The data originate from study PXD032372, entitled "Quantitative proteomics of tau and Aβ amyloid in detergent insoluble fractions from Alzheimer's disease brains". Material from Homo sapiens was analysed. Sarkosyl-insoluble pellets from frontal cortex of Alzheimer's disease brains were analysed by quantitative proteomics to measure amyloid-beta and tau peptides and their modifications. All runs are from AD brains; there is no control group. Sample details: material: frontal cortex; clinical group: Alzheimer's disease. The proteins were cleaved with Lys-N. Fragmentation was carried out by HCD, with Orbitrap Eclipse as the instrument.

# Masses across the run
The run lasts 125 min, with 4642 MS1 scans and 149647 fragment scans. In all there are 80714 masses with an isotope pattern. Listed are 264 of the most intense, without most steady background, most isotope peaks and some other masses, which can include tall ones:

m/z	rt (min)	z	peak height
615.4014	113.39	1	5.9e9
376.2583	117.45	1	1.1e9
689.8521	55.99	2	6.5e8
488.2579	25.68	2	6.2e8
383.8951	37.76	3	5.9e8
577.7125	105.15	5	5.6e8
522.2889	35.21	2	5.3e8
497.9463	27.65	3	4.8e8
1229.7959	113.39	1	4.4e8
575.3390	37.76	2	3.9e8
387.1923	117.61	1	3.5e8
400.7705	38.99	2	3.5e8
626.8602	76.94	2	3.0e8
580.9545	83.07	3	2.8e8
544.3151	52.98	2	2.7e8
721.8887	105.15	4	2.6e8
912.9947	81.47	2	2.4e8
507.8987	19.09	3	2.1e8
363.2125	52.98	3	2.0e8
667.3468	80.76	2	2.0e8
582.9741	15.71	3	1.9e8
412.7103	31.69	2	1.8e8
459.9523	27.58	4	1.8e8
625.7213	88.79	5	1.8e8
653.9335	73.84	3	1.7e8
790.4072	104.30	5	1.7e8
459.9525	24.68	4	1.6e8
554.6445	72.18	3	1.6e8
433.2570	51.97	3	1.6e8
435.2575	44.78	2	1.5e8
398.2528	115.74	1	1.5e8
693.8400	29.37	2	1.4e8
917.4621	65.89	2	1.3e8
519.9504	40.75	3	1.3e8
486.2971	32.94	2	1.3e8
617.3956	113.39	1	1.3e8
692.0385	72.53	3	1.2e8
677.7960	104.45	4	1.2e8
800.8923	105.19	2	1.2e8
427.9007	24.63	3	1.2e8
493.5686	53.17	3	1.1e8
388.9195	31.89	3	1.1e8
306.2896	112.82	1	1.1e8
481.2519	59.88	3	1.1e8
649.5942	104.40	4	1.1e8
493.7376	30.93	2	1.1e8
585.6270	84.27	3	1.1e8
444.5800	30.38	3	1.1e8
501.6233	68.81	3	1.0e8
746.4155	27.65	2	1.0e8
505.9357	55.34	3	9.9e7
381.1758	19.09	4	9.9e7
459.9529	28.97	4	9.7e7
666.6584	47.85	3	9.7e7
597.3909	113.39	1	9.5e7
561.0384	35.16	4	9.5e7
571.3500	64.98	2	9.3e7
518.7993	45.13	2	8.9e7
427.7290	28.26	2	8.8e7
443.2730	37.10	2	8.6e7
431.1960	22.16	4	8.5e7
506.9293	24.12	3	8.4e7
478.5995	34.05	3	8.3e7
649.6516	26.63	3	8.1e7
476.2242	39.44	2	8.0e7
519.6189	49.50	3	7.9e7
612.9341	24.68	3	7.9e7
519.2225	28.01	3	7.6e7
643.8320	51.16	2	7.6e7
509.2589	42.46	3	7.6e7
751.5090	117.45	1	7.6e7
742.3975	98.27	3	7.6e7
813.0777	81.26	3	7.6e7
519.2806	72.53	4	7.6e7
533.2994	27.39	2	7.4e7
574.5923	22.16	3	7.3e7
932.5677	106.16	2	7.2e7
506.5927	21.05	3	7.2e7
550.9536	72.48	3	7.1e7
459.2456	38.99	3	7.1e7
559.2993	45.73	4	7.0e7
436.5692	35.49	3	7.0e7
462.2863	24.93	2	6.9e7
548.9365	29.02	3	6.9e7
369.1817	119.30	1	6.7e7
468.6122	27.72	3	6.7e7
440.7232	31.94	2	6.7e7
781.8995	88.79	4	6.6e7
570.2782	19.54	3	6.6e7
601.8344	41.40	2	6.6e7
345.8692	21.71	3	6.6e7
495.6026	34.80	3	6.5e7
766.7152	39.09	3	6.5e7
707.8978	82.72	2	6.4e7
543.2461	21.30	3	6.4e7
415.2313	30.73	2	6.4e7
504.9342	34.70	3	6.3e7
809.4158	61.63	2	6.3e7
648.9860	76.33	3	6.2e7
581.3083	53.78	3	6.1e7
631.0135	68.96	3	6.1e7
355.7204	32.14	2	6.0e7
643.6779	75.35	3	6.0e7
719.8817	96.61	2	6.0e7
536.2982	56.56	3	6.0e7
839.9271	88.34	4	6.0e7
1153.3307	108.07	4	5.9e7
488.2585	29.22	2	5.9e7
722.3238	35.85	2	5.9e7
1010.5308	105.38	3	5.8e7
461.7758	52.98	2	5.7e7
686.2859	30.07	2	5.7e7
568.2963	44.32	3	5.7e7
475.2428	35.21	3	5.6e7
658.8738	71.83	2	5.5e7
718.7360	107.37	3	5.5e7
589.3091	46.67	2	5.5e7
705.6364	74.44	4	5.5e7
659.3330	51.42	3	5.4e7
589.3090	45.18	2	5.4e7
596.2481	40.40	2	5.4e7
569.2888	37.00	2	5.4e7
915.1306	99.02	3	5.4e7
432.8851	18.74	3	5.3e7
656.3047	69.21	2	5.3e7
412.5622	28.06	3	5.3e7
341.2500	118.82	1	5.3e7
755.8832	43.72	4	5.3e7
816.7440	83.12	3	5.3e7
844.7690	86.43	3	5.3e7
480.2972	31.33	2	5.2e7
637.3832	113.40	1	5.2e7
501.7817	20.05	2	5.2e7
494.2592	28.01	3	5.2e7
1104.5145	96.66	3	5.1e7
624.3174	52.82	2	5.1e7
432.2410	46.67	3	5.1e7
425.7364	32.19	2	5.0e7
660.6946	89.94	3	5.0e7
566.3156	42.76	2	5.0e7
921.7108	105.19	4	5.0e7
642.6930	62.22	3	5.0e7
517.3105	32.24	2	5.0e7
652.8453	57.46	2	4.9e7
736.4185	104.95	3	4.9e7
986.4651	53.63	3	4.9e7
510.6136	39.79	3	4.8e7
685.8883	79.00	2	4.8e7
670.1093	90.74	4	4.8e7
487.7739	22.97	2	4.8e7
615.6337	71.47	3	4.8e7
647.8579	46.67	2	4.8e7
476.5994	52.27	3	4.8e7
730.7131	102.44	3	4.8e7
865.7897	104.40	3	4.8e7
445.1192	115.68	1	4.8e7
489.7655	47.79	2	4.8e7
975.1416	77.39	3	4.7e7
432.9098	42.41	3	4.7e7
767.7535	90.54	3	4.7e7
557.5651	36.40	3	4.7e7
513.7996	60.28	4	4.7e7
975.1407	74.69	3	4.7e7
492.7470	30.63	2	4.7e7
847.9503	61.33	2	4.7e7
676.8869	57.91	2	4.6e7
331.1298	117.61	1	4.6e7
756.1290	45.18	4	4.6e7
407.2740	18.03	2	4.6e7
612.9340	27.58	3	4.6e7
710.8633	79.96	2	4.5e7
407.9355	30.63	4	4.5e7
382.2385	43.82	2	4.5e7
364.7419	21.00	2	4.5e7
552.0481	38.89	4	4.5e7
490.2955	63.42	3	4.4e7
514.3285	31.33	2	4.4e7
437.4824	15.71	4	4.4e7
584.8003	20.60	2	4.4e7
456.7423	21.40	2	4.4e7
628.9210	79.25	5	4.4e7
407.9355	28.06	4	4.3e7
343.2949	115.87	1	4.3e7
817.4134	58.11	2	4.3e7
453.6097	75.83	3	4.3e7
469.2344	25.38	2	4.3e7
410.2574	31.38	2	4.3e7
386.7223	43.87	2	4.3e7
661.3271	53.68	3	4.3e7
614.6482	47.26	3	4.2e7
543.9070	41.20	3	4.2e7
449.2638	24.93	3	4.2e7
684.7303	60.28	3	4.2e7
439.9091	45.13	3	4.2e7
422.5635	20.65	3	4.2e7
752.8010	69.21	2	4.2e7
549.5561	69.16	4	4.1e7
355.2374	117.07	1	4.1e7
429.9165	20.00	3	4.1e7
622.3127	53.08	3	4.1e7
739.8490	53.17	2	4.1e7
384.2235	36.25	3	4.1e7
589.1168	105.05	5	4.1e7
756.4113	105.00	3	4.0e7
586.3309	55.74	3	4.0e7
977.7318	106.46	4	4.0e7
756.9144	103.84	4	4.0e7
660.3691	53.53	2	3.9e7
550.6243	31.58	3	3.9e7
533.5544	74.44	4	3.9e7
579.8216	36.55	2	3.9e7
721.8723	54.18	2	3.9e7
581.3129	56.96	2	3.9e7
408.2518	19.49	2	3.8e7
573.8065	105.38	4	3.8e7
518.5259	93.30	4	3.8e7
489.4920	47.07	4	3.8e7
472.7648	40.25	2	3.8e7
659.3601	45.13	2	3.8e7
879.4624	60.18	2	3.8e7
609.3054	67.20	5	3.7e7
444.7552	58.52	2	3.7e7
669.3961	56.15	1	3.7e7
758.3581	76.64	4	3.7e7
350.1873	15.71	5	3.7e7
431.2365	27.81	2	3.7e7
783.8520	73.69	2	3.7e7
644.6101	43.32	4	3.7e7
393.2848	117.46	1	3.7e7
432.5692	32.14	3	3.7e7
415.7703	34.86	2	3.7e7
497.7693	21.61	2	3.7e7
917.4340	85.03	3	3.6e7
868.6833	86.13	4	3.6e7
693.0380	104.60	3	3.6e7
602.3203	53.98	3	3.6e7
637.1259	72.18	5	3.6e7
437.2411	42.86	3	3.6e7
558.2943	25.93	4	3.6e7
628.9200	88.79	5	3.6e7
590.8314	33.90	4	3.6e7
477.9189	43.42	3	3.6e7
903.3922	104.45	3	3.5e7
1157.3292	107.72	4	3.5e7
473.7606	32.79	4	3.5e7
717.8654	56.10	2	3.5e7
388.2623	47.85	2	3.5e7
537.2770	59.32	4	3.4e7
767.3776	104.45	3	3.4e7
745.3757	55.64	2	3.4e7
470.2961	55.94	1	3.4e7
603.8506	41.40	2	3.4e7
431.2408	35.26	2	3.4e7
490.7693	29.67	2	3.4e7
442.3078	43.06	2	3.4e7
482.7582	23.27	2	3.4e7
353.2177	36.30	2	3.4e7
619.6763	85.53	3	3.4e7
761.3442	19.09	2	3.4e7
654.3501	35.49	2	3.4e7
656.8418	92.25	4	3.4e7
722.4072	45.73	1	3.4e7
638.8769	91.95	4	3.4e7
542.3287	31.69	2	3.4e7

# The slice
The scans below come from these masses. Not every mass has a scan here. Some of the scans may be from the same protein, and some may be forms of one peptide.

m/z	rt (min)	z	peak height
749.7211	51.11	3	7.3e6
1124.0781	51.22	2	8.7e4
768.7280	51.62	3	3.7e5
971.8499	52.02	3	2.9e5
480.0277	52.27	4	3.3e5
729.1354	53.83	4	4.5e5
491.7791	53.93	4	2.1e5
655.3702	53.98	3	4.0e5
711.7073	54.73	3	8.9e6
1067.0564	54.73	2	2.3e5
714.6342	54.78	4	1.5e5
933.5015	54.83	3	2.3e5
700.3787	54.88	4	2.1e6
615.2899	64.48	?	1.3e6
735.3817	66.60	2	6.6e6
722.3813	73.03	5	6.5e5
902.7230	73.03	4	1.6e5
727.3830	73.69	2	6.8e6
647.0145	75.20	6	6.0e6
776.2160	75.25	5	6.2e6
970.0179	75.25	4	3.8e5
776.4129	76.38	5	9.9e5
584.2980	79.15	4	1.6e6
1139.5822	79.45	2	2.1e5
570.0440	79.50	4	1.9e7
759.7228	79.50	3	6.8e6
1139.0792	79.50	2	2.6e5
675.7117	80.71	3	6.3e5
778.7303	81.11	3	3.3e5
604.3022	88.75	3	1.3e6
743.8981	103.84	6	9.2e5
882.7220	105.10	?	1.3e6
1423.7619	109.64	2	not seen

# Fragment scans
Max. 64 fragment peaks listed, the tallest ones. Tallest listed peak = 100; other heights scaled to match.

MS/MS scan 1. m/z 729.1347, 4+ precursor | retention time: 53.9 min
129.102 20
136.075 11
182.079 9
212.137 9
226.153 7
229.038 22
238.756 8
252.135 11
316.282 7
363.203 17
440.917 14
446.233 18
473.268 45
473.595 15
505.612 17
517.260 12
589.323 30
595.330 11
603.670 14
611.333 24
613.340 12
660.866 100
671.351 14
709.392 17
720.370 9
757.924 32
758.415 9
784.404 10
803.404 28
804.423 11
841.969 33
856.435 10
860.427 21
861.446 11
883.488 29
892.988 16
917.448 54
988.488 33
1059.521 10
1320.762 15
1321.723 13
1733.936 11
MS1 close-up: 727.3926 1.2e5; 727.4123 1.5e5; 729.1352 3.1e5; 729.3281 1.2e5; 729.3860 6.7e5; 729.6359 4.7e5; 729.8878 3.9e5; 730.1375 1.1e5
Labelled peaks: [(660.866, "b12++"), (917.448, "y9"), (473.268, "b13+++"), (841.969, "b16++"), (988.488, "y10"), (757.924, "b14++"), (883.488, "b17-H2O++"), (803.404, "y7"), (611.333, "b11++"), (860.427, "y8"), (505.612, "b14+++"), (709.392, "b13++"), (363.203, "internal PPPA"), (440.917, "b12+++"), (252.135, "internal GPP"), (595.330, "b17+++"), (1059.521, "y11"), (226.153, "b2")]
Sequence: KPQLAQKPSQDVPPPATAAAGGPPHPQLN(+0.98) (confidence 85%); or KPQLAQKPSQDVPPPATAAAGGPPHPQ(+0.98)LN (confidence 5%)

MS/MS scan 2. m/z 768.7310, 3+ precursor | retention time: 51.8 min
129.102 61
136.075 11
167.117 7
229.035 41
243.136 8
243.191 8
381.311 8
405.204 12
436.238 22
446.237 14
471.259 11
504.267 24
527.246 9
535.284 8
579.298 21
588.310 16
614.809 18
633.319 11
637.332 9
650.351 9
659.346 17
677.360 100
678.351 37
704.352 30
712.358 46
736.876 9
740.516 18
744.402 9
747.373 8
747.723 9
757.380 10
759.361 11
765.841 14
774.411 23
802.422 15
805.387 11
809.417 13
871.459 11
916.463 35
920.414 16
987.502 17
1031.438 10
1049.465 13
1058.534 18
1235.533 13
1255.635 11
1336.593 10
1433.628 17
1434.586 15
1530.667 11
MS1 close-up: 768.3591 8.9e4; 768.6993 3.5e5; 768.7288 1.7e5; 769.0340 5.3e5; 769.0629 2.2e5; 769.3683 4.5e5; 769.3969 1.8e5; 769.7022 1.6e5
Labelled peaks: [(712.358, "b6"), (916.463, "y9"), (579.298, "b11-H2O++"), (614.809, "b12-H2O++"), (1058.534, "y11"), (659.346, "b13++"), (987.502, "y10"), (588.310, "b11++"), (802.422, "y7"), (809.417, "b7"), (405.204, "b7++"), (471.259, "y4"), (650.351, "b13-H2O++")]
Sequence: KPSQD(+57.02)VPPPATAAAGGPPHPQLN (confidence 35%); or another sequence or form (confidence 65%)

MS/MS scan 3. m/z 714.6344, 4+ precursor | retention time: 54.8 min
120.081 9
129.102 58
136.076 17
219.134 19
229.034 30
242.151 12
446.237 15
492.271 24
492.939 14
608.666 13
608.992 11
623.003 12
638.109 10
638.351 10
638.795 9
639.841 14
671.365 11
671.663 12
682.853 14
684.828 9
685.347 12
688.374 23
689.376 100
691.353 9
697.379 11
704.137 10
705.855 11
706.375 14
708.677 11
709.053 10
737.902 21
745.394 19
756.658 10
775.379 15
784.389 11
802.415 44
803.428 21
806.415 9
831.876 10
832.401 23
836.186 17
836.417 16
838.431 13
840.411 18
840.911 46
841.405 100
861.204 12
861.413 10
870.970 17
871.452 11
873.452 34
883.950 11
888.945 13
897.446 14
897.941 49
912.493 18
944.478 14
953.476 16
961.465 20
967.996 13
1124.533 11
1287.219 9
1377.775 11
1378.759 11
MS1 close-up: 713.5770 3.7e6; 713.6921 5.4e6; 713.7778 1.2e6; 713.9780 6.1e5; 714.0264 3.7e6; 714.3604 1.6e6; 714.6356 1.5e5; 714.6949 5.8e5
Labelled peaks: [(689.376, "b12++"), (802.415, "y8"), (873.452, "y9"), (492.271, "b13+++"), (688.374, "y6"), (737.902, "b13++"), (745.394, "y7"), (912.493, "b17-NH3++"), (944.478, "y10"), (639.841, "b11++"), (682.853, "y15-NH3++"), (242.151, "y2-H2O"), (691.353, "y15++")]
Sequence: KPQLAQKPSQD(+57.02)VPPPATAAAGGPPHPQL (confidence 15%); or KPQLAQK(+57.02)PSQDVPPPATAAAGGPPHPQL (confidence 15%); or another sequence or form (confidence 70%)

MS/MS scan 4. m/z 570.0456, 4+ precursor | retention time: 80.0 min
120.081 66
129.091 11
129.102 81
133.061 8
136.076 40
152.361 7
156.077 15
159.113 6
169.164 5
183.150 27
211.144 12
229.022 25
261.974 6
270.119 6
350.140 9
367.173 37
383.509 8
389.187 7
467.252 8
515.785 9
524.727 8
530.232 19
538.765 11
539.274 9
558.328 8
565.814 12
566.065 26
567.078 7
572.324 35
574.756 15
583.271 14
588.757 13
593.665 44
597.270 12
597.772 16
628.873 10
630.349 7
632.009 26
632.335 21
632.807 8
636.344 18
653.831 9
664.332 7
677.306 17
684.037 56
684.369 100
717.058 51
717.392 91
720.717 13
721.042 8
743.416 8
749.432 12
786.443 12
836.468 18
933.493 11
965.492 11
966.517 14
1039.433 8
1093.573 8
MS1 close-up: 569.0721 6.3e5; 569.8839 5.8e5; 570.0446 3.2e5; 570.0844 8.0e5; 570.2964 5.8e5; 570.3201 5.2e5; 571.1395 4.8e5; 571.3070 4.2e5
Labelled peaks: [(129.102, "b2++"), (120.081, "Imm-F"), (136.076, "Imm-Y"), (367.173, "y3"), (572.324, "b10++"), (530.232, "y4"), (677.306, "y5"), (156.077, "y1"), (786.443, "b7"), (933.493, "b8"), (628.873, "b11++"), (350.140, "y3-NH3"), (515.785, "b9++"), (467.252, "b8++"), (664.332, "y11-NH3++"), (270.119, "y2")]
Sequence: KKLGTEEFPLIDQTFYPNH (confidence 99%)

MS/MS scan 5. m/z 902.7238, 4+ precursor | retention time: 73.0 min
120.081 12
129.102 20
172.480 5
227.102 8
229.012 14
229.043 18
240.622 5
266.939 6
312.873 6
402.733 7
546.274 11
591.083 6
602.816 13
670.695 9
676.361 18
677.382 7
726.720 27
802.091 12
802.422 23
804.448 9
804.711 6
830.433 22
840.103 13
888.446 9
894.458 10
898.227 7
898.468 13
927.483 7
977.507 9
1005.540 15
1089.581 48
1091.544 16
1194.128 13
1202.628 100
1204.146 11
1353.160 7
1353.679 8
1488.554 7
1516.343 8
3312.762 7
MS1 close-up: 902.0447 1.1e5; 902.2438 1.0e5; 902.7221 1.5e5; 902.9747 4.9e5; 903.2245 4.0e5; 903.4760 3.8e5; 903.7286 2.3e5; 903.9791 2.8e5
Labelled peaks: [(1202.628, "y22++"), (1089.581, "y20++"), (726.720, "y20+++"), (802.422, "y22+++ isotope"), (830.433, "b8"), (676.361, "y6"), (1091.544, "b10"), (1005.540, "y18++"), (602.816, "b11++"), (1194.128, "y22-NH3++"), (898.468, "p-NH3++++"), (802.091, "y22+++"), (120.081, "Imm-F"), (546.274, "b10++"), (888.446, "b17-NH3++"), (977.507, "b9"), (670.695, "y18+++"), (804.448, "y7"), (227.102, "internal PE"), (1353.160, "b25++"), (898.227, "p-H2O++++"), (402.733, "y7++")]
Sequence: KSQSLTNAFNLPEPAPPRPSLSQDEVKAETIRS (confidence 90%)

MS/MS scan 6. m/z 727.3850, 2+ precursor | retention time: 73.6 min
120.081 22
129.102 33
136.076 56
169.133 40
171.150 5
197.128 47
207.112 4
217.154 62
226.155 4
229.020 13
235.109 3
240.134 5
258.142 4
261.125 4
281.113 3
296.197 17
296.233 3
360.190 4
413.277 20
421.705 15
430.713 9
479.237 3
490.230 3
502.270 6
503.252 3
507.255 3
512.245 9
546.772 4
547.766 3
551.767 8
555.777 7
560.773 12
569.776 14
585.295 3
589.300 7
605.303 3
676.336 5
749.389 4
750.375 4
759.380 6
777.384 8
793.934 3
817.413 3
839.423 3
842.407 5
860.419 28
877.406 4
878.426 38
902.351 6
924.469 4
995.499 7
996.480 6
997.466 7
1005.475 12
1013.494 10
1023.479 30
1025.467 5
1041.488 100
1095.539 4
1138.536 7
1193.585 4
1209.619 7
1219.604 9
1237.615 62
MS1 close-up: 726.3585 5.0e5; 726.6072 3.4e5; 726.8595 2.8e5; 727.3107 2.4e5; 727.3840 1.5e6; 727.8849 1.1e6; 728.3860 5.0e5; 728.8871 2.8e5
Labelled peaks: [(1041.488, "b9"), (1237.615, "b11"), (217.154, "y2"), (136.076, "Imm-Y"), (197.128, "internal PV"), (169.133, "internal PV-CO"), (878.426, "b8"), (1023.479, "b9-H2O"), (860.419, "b8-H2O"), (413.277, "y4"), (296.197, "internal PVV"), (569.776, "b10++"), (560.773, "b10-H2O++"), (1013.494, "a9"), (1219.604, "b11-H2O"), (430.713, "b8-H2O++"), (512.245, "b9-H2O++"), (777.384, "b7"), (589.300, "b5"), (1209.619, "a11"), (1138.536, "b10"), (502.270, "b4"), (759.380, "b7-H2O"), (676.336, "b6"), (240.134, "b2-H2O"), (360.190, "internal YPV"), (749.389, "a7"), (258.142, "b2"), (261.125, "internal YP")]
Sequence: KEMLSSTTYPVVV (confidence 99%)

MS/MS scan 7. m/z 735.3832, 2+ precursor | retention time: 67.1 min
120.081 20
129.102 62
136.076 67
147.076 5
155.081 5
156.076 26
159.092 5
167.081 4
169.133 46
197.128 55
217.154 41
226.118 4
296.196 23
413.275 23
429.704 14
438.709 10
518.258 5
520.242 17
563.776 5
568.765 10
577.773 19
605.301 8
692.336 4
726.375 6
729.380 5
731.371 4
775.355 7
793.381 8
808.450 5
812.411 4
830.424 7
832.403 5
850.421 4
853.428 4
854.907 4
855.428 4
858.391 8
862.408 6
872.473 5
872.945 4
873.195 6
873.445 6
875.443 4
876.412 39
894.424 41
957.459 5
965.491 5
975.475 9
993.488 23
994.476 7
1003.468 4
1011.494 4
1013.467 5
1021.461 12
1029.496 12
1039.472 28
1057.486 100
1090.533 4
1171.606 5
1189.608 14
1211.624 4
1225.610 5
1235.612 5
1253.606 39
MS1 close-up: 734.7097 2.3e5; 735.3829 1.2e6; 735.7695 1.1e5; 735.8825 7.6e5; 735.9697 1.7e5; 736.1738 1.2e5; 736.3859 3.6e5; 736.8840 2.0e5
Relative to scan 6, this peptide measures about 16.00 Da heavier. The peaks in common include scan 6's y2 and y4. Moved by the same mass: that scan's b4 to 518.258, b5 to 605.301, b7 to 793.381, b8 to 894.424, b9 to 1057.486.
Labelled peaks: [(1057.486, "b9"), (136.076, "Imm-Y"), (197.128, "internal PV"), (169.133, "internal PV-CO"), (217.154, "y2"), (894.424, "b8"), (876.412, "b8-H2O"), (1253.606, "b11"), (1039.472, "b9-H2O"), (993.488, "b9-CH4SO"), (413.275, "y4"), (296.196, "internal PVV"), (577.773, "b10++"), (520.242, "b9-H2O++"), (1189.608, "b11-CH4SO"), (1029.496, "a9"), (568.765, "b10-H2O++"), (438.709, "b8-H2O++"), (605.301, "b5"), (793.381, "b7"), (830.424, "b8-CH4SO"), (726.375, "p-H2O++"), (729.380, "b7-CH4SO"), (518.258, "b4"), (1225.610, "a11")]
Sequence: KEM(+15.99)LSSTTYPVVV (confidence 99%)

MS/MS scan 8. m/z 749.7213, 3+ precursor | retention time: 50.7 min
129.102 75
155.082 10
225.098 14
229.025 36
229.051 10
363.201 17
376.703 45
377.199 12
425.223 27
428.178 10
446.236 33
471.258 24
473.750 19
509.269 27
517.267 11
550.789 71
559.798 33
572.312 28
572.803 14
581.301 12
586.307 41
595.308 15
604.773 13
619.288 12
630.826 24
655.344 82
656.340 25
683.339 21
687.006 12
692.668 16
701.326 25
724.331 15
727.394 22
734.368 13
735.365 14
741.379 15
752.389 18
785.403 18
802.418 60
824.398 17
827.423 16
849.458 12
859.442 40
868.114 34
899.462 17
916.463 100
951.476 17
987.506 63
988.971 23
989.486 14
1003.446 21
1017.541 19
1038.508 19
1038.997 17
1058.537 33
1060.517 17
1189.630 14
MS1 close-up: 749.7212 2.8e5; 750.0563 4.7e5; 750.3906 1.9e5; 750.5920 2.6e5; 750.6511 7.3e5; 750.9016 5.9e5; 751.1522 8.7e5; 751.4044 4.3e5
Labelled peaks: [(916.463, "y9"), (655.344, "b6"), (550.789, "b11-H2O++"), (987.506, "y10"), (802.418, "y7"), (376.703, "b7++"), (586.307, "b12-H2O++"), (859.442, "y8"), (559.798, "b11++"), (1058.537, "y11"), (425.223, "b8++"), (509.269, "b10++"), (471.258, "y4"), (630.826, "b13++"), (473.750, "b9++"), (1017.541, "b10"), (785.403, "y7-NH3"), (752.389, "b7"), (363.201, "internal PPPA"), (595.308, "b12++"), (735.365, "b7-NH3"), (1189.630, "b12"), (849.458, "b8"), (428.178, "internal PSQD"), (155.082, "internal GP")]
Sequence: KPSQDVPPPATAAAGGPPHPQLN (confidence 99%)

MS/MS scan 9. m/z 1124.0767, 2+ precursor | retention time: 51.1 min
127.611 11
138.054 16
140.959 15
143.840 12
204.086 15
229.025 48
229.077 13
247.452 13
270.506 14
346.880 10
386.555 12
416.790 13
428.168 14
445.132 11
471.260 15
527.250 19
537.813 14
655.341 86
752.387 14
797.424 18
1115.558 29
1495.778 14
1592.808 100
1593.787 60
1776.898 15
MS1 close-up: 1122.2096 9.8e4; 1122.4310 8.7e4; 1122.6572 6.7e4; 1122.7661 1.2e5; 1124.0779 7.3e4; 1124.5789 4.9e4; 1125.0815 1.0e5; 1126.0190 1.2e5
The same neutral mass as scan 8, in a different charge state and at about the same time. The peaks in common include that scan's b6, b7 and y4.
Labelled peaks: [(1592.808, "y17"), (655.341, "b6"), (1115.558, "p-NH3++"), (1776.898, "b19"), (471.260, "y4"), (752.387, "b7"), (1495.778, "y16")]
Sequence: KPSQDVPPPATAAAGGPPHPQLN (confidence 60%); or another sequence or form (confidence 40%)

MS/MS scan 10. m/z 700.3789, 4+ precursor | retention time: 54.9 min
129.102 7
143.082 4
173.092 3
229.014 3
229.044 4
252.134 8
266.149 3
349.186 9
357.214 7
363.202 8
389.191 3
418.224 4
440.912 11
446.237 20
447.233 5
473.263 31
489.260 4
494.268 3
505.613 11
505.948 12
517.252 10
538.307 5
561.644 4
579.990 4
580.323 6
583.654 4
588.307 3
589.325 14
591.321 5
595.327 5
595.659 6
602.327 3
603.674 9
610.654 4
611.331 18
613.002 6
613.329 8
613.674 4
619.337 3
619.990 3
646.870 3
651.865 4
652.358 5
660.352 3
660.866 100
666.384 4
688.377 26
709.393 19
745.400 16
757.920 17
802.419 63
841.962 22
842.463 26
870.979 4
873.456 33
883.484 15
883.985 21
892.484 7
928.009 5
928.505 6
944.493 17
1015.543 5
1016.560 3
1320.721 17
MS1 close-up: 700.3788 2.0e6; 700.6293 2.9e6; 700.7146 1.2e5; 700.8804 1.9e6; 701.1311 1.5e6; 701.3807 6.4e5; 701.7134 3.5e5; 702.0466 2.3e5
Compared with scan 1, the neutral mass is about 115.02 Da lighter. Shared peaks include that scan's b12++, b12+++, b13++, b13+++, b14++, b14+++, b16++ and b17+++. Moved by the same mass: that scan's y7 to 688.377 (y6 here), y8 to 745.400 (y7 here), y9 to 802.419 (y8 here), y10 to 873.456 (y9 here), y11 to 944.493 (y10 here).
Labelled peaks: [(660.866, "b12++"), (802.419, "y8"), (873.456, "y9"), (473.263, "b13+++"), (688.377, "y6"), (842.463, "b16++ isotope"), (841.962, "b16++"), (883.985, "b17-H2O++ isotope"), (709.393, "b13++"), (611.331, "b11++"), (757.920, "b14++"), (944.493, "y10"), (1320.721, "b12"), (745.400, "y7"), (883.484, "b17-H2O++"), (505.948, "b14+++ isotope"), (440.912, "b12+++"), (505.613, "b14+++"), (252.134, "internal GPP"), (363.202, "internal PPPA"), (357.214, "y3"), (892.484, "b17++"), (595.659, "b17+++ isotope"), (928.505, "b18++ isotope"), (595.327, "b17+++"), (652.358, "b12-NH3++"), (928.009, "b18++"), (591.321, "y5"), (561.644, "b16+++"), (666.384, "b6"), (651.865, "b12-H2O++"), (143.082, "internal AA"), (173.092, "internal AT"), (602.327, "b11-H2O++"), (389.191, "internal GPPH"), (266.149, "internal PPA"), (494.268, "y4")]
Sequence: KPQLAQKPSQDVPPPATAAAGGPPHPQL (confidence 99%)

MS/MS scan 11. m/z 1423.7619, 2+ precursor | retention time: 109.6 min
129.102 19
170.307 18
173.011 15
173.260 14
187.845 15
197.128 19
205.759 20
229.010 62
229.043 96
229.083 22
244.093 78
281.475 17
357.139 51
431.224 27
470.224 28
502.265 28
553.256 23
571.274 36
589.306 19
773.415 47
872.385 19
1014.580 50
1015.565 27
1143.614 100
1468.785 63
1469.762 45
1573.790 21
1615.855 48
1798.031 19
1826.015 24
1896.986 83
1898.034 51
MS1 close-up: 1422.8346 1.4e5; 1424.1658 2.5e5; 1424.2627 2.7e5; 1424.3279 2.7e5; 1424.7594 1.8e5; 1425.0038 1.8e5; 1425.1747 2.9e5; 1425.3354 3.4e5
Labelled peaks: -
Sequence: no peptide assigned

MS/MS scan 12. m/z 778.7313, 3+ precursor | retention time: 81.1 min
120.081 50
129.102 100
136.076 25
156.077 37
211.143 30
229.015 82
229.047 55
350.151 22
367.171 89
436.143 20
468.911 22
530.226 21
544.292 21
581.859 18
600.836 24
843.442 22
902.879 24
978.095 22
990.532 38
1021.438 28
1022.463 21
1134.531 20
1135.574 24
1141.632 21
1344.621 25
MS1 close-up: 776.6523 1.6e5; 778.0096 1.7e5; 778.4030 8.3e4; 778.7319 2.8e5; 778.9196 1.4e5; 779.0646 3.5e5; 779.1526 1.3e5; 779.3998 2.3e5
Labelled peaks: [(367.171, "y3"), (120.081, "Imm-F"), (990.532, "b8"), (156.077, "y1"), (211.143, "internal PL"), (1021.438, "y8"), (136.076, "Imm-Y"), (600.836, "b10++"), (843.442, "b7"), (350.151, "y3-NH3"), (530.226, "y4"), (544.292, "b9++"), (1134.531, "y9")]
Sequence: KK(+57.02)LGTEEFPLIDQTFYPNH (confidence 25%); or KKLGTEE(+57.02)FPLIDQTFYPNH (confidence 20%); or KKLGTE(+57.02)EFPLIDQTFYPNH (confidence 20%); or (+57.02)-KKLGTEEFPLIDQTFYPNH (confidence 5%); or another sequence or form (confidence 30%)

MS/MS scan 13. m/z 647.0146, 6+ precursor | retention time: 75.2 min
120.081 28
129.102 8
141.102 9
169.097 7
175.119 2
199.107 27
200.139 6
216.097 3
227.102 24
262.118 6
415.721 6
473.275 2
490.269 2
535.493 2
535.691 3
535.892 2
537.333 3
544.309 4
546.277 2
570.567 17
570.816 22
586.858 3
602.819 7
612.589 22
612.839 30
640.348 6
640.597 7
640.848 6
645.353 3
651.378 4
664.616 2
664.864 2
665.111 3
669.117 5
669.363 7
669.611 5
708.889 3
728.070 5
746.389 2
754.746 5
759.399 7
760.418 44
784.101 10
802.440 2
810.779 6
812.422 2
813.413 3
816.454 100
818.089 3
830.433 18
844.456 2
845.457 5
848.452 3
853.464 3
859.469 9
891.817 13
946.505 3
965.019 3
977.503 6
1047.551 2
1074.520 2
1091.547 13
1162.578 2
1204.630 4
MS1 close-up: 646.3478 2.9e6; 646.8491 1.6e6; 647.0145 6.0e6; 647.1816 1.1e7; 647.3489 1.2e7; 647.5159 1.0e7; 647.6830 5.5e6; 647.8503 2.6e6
Compared with scan 5, this peptide measures about 269.18 Da heavier. The peaks in common include that scan's b8, b9, b10, b10++ and b11++. Moved by the same mass, divided by the ion's charge: that scan's y18+++ to 760.418 (y20+++ here), y22+++ to 891.817 (y24+++ here).
Labelled peaks: [(760.418, "y20+++"), (120.081, "Imm-F"), (199.107, "b2-NH3"), (227.102, "internal PE"), (830.433, "b8"), (891.817, "y24+++"), (1091.547, "b10"), (784.101, "y21+++"), (141.102, "internal PA-CO"), (859.469, "y23+++"), (759.399, "b7"), (602.819, "b11++"), (169.097, "internal PA"), (262.118, "internal FN"), (200.139, "internal KA"), (977.503, "b9"), (415.721, "b8++"), (728.070, "y19+++"), (651.378, "y11++"), (544.309, "b5"), (1204.630, "b11"), (708.889, "y12++"), (586.858, "y10++"), (645.353, "b6"), (813.413, "b8-NH3"), (965.019, "y17++"), (216.097, "internal SQ"), (546.277, "b10++"), (1074.520, "b10-NH3"), (175.119, "y1"), (812.422, "b8-H2O"), (473.275, "y8++"), (802.440, "a8")]
Sequence: KSQSLTNAFNLPEPAPPRPSLSQDEVKAETIRSLR (confidence 99%)

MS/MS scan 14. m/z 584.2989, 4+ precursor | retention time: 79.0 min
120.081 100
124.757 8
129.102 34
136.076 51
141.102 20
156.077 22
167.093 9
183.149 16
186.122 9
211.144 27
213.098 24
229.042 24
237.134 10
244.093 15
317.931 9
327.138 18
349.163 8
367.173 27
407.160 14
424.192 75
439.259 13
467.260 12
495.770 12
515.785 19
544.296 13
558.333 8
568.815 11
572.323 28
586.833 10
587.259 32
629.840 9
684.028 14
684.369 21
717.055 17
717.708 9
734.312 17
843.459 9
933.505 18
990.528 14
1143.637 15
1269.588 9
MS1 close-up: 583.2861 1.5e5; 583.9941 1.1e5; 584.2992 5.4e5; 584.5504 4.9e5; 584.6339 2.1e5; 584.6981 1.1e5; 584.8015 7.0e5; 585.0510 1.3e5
Relative to scan 4, this peptide measures about 57.01 Da heavier. Shared peaks include scan 4's b2++, b8, b8++, b9++ and b10++. Shifted by that mass: scan 4's y1 to 213.098, y2 to 327.138, y3 to 424.192, y4 to 587.259, y5 to 734.312.
Labelled peaks: [(120.081, "Imm-F"), (424.192, "y3"), (136.076, "Imm-Y"), (129.102, "b2++"), (587.259, "y4"), (572.323, "b10++"), (211.144, "internal PL"), (213.098, "y1"), (515.785, "b9++"), (327.138, "y2"), (933.505, "b8"), (734.312, "y5"), (183.149, "internal PL-CO"), (244.093, "internal DQ"), (1143.637, "b10"), (407.160, "y3-NH3"), (467.260, "b8++")]
Sequence: KKLGTEEFPLIDQTFYPNH(+57.02) (confidence 75%); or another sequence or form (confidence 25%)

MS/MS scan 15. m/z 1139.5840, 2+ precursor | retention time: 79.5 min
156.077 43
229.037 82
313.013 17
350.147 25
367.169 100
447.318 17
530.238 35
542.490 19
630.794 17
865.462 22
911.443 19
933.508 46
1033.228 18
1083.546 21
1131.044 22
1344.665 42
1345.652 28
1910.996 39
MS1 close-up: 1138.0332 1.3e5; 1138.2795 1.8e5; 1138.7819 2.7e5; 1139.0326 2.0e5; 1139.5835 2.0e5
Labelled peaks: [(367.169, "y3"), (933.508, "b8"), (156.077, "y1"), (1344.665, "y11"), (1910.996, "b16"), (530.238, "y4"), (350.147, "y3-NH3"), (865.462, "b15-H2O++")]
Sequence: KKLGTEEFPLIDQTFYPNH picked at isotope +1 (confidence 60%); or another sequence or form (confidence 40%)

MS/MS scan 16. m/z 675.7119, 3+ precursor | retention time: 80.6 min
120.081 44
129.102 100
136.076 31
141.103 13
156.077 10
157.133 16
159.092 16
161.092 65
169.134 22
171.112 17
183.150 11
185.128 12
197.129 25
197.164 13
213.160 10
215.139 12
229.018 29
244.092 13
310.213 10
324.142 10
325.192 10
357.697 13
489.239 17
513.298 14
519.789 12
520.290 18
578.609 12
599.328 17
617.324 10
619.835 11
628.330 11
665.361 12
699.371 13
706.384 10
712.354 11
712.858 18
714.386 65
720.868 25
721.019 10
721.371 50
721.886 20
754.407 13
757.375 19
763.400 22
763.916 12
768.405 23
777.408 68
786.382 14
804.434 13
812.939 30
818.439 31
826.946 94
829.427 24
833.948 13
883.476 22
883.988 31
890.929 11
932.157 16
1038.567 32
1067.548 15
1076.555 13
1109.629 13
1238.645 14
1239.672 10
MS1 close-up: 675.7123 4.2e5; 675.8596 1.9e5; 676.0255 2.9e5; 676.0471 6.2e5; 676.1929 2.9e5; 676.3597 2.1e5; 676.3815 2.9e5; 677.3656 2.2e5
Labelled peaks: [(826.946, "b15++"), (777.408, "b14++"), (161.092, "y2"), (818.439, "b15-NH3++"), (720.868, "b13++"), (768.405, "b14-H2O++"), (883.476, "b16++"), (757.375, "b7"), (712.858, "b13-NH3++ isotope"), (599.328, "b11++"), (159.092, "b3++"), (513.298, "b5"), (712.354, "b13-NH3++"), (628.330, "b6")]
Sequence: KTSPVDEKALQDQLVLVAA (confidence 99%)
Further peaks fit a co-eluting peptide: KIWHHTFYNELRVAPEEHPVLLTEAPLNPKANRE (6+), giving y4 489.239, y6 714.386, y9 1038.567, y11 1238.645

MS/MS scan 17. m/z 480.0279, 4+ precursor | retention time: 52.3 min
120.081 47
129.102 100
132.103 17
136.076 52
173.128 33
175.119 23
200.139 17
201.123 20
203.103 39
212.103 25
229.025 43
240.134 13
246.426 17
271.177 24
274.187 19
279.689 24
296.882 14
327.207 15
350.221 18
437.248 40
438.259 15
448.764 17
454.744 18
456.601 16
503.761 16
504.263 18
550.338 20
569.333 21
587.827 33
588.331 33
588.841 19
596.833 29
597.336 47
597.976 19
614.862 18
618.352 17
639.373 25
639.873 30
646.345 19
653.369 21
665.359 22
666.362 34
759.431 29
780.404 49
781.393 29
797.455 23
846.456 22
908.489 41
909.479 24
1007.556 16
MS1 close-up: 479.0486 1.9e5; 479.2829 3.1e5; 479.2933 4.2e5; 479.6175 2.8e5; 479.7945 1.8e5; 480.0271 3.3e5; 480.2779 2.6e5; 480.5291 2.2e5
Labelled peaks: [(136.076, "Imm-Y"), (780.404, "y6"), (908.489, "y7"), (437.248, "y3"), (666.362, "y11++"), (175.119, "y1"), (797.455, "b7"), (665.359, "y5"), (569.333, "b5-NH3"), (550.338, "y4"), (274.187, "y2"), (454.744, "y7++"), (618.352, "b11-NH3++"), (456.601, "b12+++"), (1007.556, "y8")]
Sequence: KTRSIPNIVKDDLYVR (confidence 99%)

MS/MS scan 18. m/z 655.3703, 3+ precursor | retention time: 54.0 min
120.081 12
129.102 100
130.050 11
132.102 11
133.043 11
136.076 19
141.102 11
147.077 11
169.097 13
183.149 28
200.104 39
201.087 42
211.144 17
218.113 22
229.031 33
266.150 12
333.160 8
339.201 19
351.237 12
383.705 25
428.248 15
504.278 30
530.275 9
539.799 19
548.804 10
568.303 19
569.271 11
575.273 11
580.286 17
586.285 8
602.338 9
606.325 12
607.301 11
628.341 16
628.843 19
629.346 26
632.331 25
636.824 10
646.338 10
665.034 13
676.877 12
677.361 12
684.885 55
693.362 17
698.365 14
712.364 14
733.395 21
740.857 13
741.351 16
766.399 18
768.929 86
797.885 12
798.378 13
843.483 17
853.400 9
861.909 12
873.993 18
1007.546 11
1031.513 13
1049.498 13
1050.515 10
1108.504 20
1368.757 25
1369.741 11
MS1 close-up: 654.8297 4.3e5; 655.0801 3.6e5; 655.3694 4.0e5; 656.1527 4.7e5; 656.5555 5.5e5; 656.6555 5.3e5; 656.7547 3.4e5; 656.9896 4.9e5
Labelled peaks: [(768.929, "b15++"), (684.885, "b13++"), (201.087, "y2-NH3"), (200.104, "y2-H2O"), (504.278, "b10++"), (629.346, "b12++ 2nd isotope"), (1368.757, "b13"), (218.113, "y2"), (628.843, "b12++ isotope"), (339.201, "internal PIQ"), (873.993, "b17++"), (628.341, "b12++"), (428.248, "y4"), (120.081, "Imm-F"), (266.150, "internal PAP"), (1007.546, "b10")]
Sequence: KANAGKPKDPTFIPAPIQA (confidence 90%)

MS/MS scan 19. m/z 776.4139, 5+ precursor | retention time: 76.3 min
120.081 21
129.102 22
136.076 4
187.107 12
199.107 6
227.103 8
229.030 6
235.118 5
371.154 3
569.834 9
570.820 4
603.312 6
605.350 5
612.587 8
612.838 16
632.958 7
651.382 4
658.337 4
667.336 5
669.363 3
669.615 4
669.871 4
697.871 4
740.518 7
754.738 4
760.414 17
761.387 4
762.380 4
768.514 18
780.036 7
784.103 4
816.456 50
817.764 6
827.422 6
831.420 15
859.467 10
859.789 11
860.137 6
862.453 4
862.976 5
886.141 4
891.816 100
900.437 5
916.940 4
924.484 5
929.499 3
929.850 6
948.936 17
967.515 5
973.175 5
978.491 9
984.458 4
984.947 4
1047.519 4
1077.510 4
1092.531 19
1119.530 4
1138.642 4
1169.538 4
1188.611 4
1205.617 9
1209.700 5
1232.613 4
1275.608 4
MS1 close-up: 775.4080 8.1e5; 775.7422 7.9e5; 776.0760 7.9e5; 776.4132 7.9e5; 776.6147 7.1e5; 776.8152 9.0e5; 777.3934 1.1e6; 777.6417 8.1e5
Against scan 13, this peptide measures about 0.99 Da heavier. Recurring here: scan 13's y11++, y20+++, y21+++, y23+++ and y24+++. Moved by the same mass, divided by the ion's charge: that scan's b8 to 831.420, b9 to 978.491, b10 to 1092.531, b11 to 1205.617, b11++ to 603.312.
Labelled peaks: [(891.816, "y24+++"), (816.456, "y22+++"), (120.081, "Imm-F"), (1092.531, "b10"), (760.414, "y20+++"), (831.420, "b8"), (859.467, "y23+++"), (1205.617, "b11"), (978.491, "b9"), (227.103, "internal PE"), (603.312, "b11++"), (199.107, "b2-NH3"), (967.515, "y26+++"), (784.103, "y21+++"), (651.382, "y11++"), (929.499, "y25+++")]
Sequence: KSQSLTN(+0.98)AFNLPEPAPPRPSLSQDEVKAETIRSLR (confidence 55%); or KSQ(+0.98)SLTNAFNLPEPAPPRPSLSQDEVKAETIRSLR (confidence 25%); or another sequence or form (confidence 20%)

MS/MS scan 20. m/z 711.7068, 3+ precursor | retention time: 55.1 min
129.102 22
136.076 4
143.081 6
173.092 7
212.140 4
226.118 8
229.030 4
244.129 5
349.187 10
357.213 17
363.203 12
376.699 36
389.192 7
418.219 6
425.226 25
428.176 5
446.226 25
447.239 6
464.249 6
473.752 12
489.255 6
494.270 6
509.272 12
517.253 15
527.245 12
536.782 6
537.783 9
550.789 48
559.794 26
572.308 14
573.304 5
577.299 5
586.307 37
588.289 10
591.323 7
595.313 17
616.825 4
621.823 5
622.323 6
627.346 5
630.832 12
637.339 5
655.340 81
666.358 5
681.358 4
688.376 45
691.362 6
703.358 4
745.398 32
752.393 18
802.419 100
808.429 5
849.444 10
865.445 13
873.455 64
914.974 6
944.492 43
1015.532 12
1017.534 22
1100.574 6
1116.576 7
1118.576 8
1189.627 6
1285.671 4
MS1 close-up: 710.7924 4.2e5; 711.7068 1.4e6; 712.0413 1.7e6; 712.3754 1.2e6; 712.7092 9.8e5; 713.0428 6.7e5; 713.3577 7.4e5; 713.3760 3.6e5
Compared with scan 8, this peptide measures about 114.04 Da lighter. Shared peaks include that scan's b8++, b9++, b10, b10++, b11++, b12, b12++ and b13++. Moved by the same mass: that scan's y4 to 357.213 (y3 here), y7 to 688.376 (y6 here), y8 to 745.398 (y7 here), y9 to 802.419 (y8 here), y10 to 873.455 (y9 here).
Labelled peaks: [(802.419, "y8"), (655.340, "b6"), (873.455, "y9"), (550.789, "b11-H2O++"), (688.376, "y6"), (944.492, "y10"), (586.307, "b12-H2O++"), (376.699, "b7++"), (745.398, "y7"), (559.794, "b11++"), (425.226, "b8++"), (1017.534, "b10"), (752.393, "b7"), (357.213, "y3"), (595.313, "b12++"), (473.752, "b9++"), (509.272, "b10++"), (527.245, "internal PSQDV"), (630.832, "b13++"), (363.203, "internal PPPA"), (1015.532, "y11"), (849.444, "b8"), (226.118, "internal PQ"), (1118.576, "b11"), (591.323, "y5"), (173.092, "internal AT"), (389.192, "internal GPPH"), (1116.576, "y12"), (1100.574, "b11-H2O"), (1189.627, "b12"), (143.081, "internal AA"), (494.270, "y4"), (691.362, "y15++"), (464.249, "internal PPPAT"), (622.323, "b13-NH3++"), (428.176, "internal PSQD"), (244.129, "internal ATA"), (621.823, "b13-H2O++"), (627.346, "a6")]
Sequence: KPSQDVPPPATAAAGGPPHPQL (confidence 99%)

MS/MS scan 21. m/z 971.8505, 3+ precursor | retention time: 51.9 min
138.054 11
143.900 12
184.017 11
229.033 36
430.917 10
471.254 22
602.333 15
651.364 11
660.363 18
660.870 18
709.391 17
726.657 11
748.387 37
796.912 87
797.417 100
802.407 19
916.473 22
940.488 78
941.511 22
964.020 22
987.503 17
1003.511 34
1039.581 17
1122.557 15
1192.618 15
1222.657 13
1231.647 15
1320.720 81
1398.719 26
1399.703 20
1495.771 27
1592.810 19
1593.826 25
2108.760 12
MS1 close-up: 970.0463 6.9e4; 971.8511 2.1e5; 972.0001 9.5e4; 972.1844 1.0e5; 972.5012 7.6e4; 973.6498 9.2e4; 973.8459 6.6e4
Labelled peaks: [(797.417, "y17++ isotope"), (796.912, "y17++"), (1320.720, "b12"), (748.387, "y16++"), (1495.771, "y16"), (1398.719, "y15"), (1593.826, "y17 isotope"), (916.473, "y9"), (471.254, "y4"), (1592.810, "y17"), (802.407, "y7"), (660.870, "b12++"), (709.391, "b13++"), (987.503, "y10"), (602.333, "b11-H2O++")]
Sequence: KPQLAQKPSQDVPPPATAAAGGPPHPQLN picked at isotope +1 (confidence 90%)

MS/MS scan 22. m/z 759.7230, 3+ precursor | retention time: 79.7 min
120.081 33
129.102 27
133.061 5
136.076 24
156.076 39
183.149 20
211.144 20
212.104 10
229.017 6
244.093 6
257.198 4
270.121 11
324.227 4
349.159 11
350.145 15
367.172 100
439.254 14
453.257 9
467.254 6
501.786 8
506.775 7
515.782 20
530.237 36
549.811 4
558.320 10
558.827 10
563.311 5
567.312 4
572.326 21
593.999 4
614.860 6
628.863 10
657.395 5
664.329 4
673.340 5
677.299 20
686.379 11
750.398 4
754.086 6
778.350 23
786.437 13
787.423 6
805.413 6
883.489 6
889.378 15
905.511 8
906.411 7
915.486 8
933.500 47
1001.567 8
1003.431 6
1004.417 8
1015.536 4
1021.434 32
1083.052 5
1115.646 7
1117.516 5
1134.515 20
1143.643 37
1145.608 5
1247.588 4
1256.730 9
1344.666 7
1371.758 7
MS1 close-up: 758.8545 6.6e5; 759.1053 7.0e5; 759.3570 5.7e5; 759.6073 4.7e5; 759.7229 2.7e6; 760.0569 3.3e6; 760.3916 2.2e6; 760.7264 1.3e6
The same neutral mass as scan 4, at another charge and at about the same time. Shared peaks include scan 4's b9++, b10++, b11++, y1, y2, y3, y4 and y5.
Labelled peaks: [(367.172, "y3"), (933.500, "b8"), (156.076, "y1"), (1143.643, "b10"), (530.237, "y4"), (120.081, "Imm-F"), (1021.434, "y8"), (129.102, "b2++"), (136.076, "Imm-Y"), (778.350, "y6"), (572.326, "b10++"), (677.299, "y5"), (183.149, "internal PL-CO"), (515.782, "b9++"), (211.144, "internal PL"), (1134.515, "y9"), (350.145, "y3-NH3"), (889.378, "y7-NH3"), (439.254, "internal PLID"), (786.437, "b7"), (349.159, "y3-H2O"), (270.121, "y2"), (686.379, "b12++"), (628.863, "b11++"), (212.104, "internal PN"), (1256.730, "b11"), (1004.417, "y8-NH3"), (905.511, "a8"), (915.486, "b8-H2O"), (1115.646, "a10"), (1344.666, "y11"), (906.411, "y7"), (506.775, "b9-H2O++"), (1371.758, "b12"), (244.093, "internal DQ"), (1003.431, "y8-H2O"), (467.254, "b8++"), (657.395, "b6"), (1117.516, "y9-NH3"), (563.311, "b10-H2O++"), (664.329, "y11-NH3++"), (1247.588, "y10"), (567.312, "internal PLIDQ"), (257.198, "b2"), (750.398, "b13++"), (324.227, "internal PLI")]
Sequence: KKLGTEEFPLIDQTFYPNH (confidence 99%)

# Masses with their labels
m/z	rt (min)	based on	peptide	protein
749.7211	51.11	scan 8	KPSQDVPPPATAAAGGPPHPQLN	SYN1
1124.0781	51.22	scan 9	KPSQDVPPPATAAAGGPPHPQLN (uncertain)	SYN1, if the peptide is right
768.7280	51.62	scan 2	KPSQD(+57.02)VPPPATAAAGGPPHPQLN (only a guess)	SYN1, if the peptide is right
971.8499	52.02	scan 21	KPQLAQKPSQDVPPPATAAAGGPPHPQLN picked at isotope +1	SYN1
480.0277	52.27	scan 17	KTRSIPNIVKDDLYVR	LMO7
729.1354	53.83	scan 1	KPQLAQKPSQDVPPPATAAAGGPPHPQLN(+0.98) (site uncertain)	SYN1
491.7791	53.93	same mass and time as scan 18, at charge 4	KANAGKPKDPTFIPAPIQA	AGT
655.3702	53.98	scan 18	KANAGKPKDPTFIPAPIQA	AGT
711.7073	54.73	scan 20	KPSQDVPPPATAAAGGPPHPQL	SYN1
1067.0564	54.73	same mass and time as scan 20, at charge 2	KPSQDVPPPATAAAGGPPHPQL	SYN1
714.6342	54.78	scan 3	KPQLAQKPSQD(+57.02)VPPPATAAAGGPPHPQL (only a guess)	SYN1, if the peptide is right
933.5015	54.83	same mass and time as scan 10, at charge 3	KPQLAQKPSQDVPPPATAAAGGPPHPQL	SYN1
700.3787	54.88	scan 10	KPQLAQKPSQDVPPPATAAAGGPPHPQL	SYN1
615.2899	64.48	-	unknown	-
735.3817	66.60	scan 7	KEM(+15.99)LSSTTYPVVV	SYN1
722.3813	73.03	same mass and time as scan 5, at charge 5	KSQSLTNAFNLPEPAPPRPSLSQDEVKAETIRS	SYN1
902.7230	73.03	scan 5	KSQSLTNAFNLPEPAPPRPSLSQDEVKAETIRS	SYN1
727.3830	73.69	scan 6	KEMLSSTTYPVVV	SYN1
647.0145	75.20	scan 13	KSQSLTNAFNLPEPAPPRPSLSQDEVKAETIRSLR	SYN1
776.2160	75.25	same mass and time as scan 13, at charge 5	KSQSLTNAFNLPEPAPPRPSLSQDEVKAETIRSLR	SYN1
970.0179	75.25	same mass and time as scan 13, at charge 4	KSQSLTNAFNLPEPAPPRPSLSQDEVKAETIRSLR	SYN1
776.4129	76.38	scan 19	KSQSLTN(+0.98)AFNLPEPAPPRPSLSQDEVKAETIRSLR (uncertain)	SYN1, if the peptide is right
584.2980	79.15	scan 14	KKLGTEEFPLIDQTFYPNH(+57.02) (uncertain)	SYN1, if the peptide is right
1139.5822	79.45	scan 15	KKLGTEEFPLIDQTFYPNH picked at isotope +1 (uncertain)	SYN1, if the peptide is right
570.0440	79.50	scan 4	KKLGTEEFPLIDQTFYPNH	SYN1
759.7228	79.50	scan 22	KKLGTEEFPLIDQTFYPNH	SYN1
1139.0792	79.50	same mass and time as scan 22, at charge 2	KKLGTEEFPLIDQTFYPNH	SYN1
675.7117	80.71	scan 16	KTSPVDEKALQDQLVLVAA	AGT
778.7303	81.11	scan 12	KK(+57.02)LGTEEFPLIDQTFYPNH (only a guess)	SYN1, if the peptide is right
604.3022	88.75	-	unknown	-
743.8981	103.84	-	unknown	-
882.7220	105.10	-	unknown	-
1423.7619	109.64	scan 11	unknown	-

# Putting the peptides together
- Scans 1, 4, 5, 6, 7, 8, 10, 13, 20, 21 and 22: 8 peptides of Synapsin-1 (SYN1, P17600). These scans cover residues 237-268 and 633-696 of its 705 residues. Scans 2, 3, 9, 12, 14, 15 and 19 may belong here too.
- Scans 16 and 18: 2 peptides of Angiotensinogen (AGT, P01019). These scans cover residues 47-84 of its 476 residues.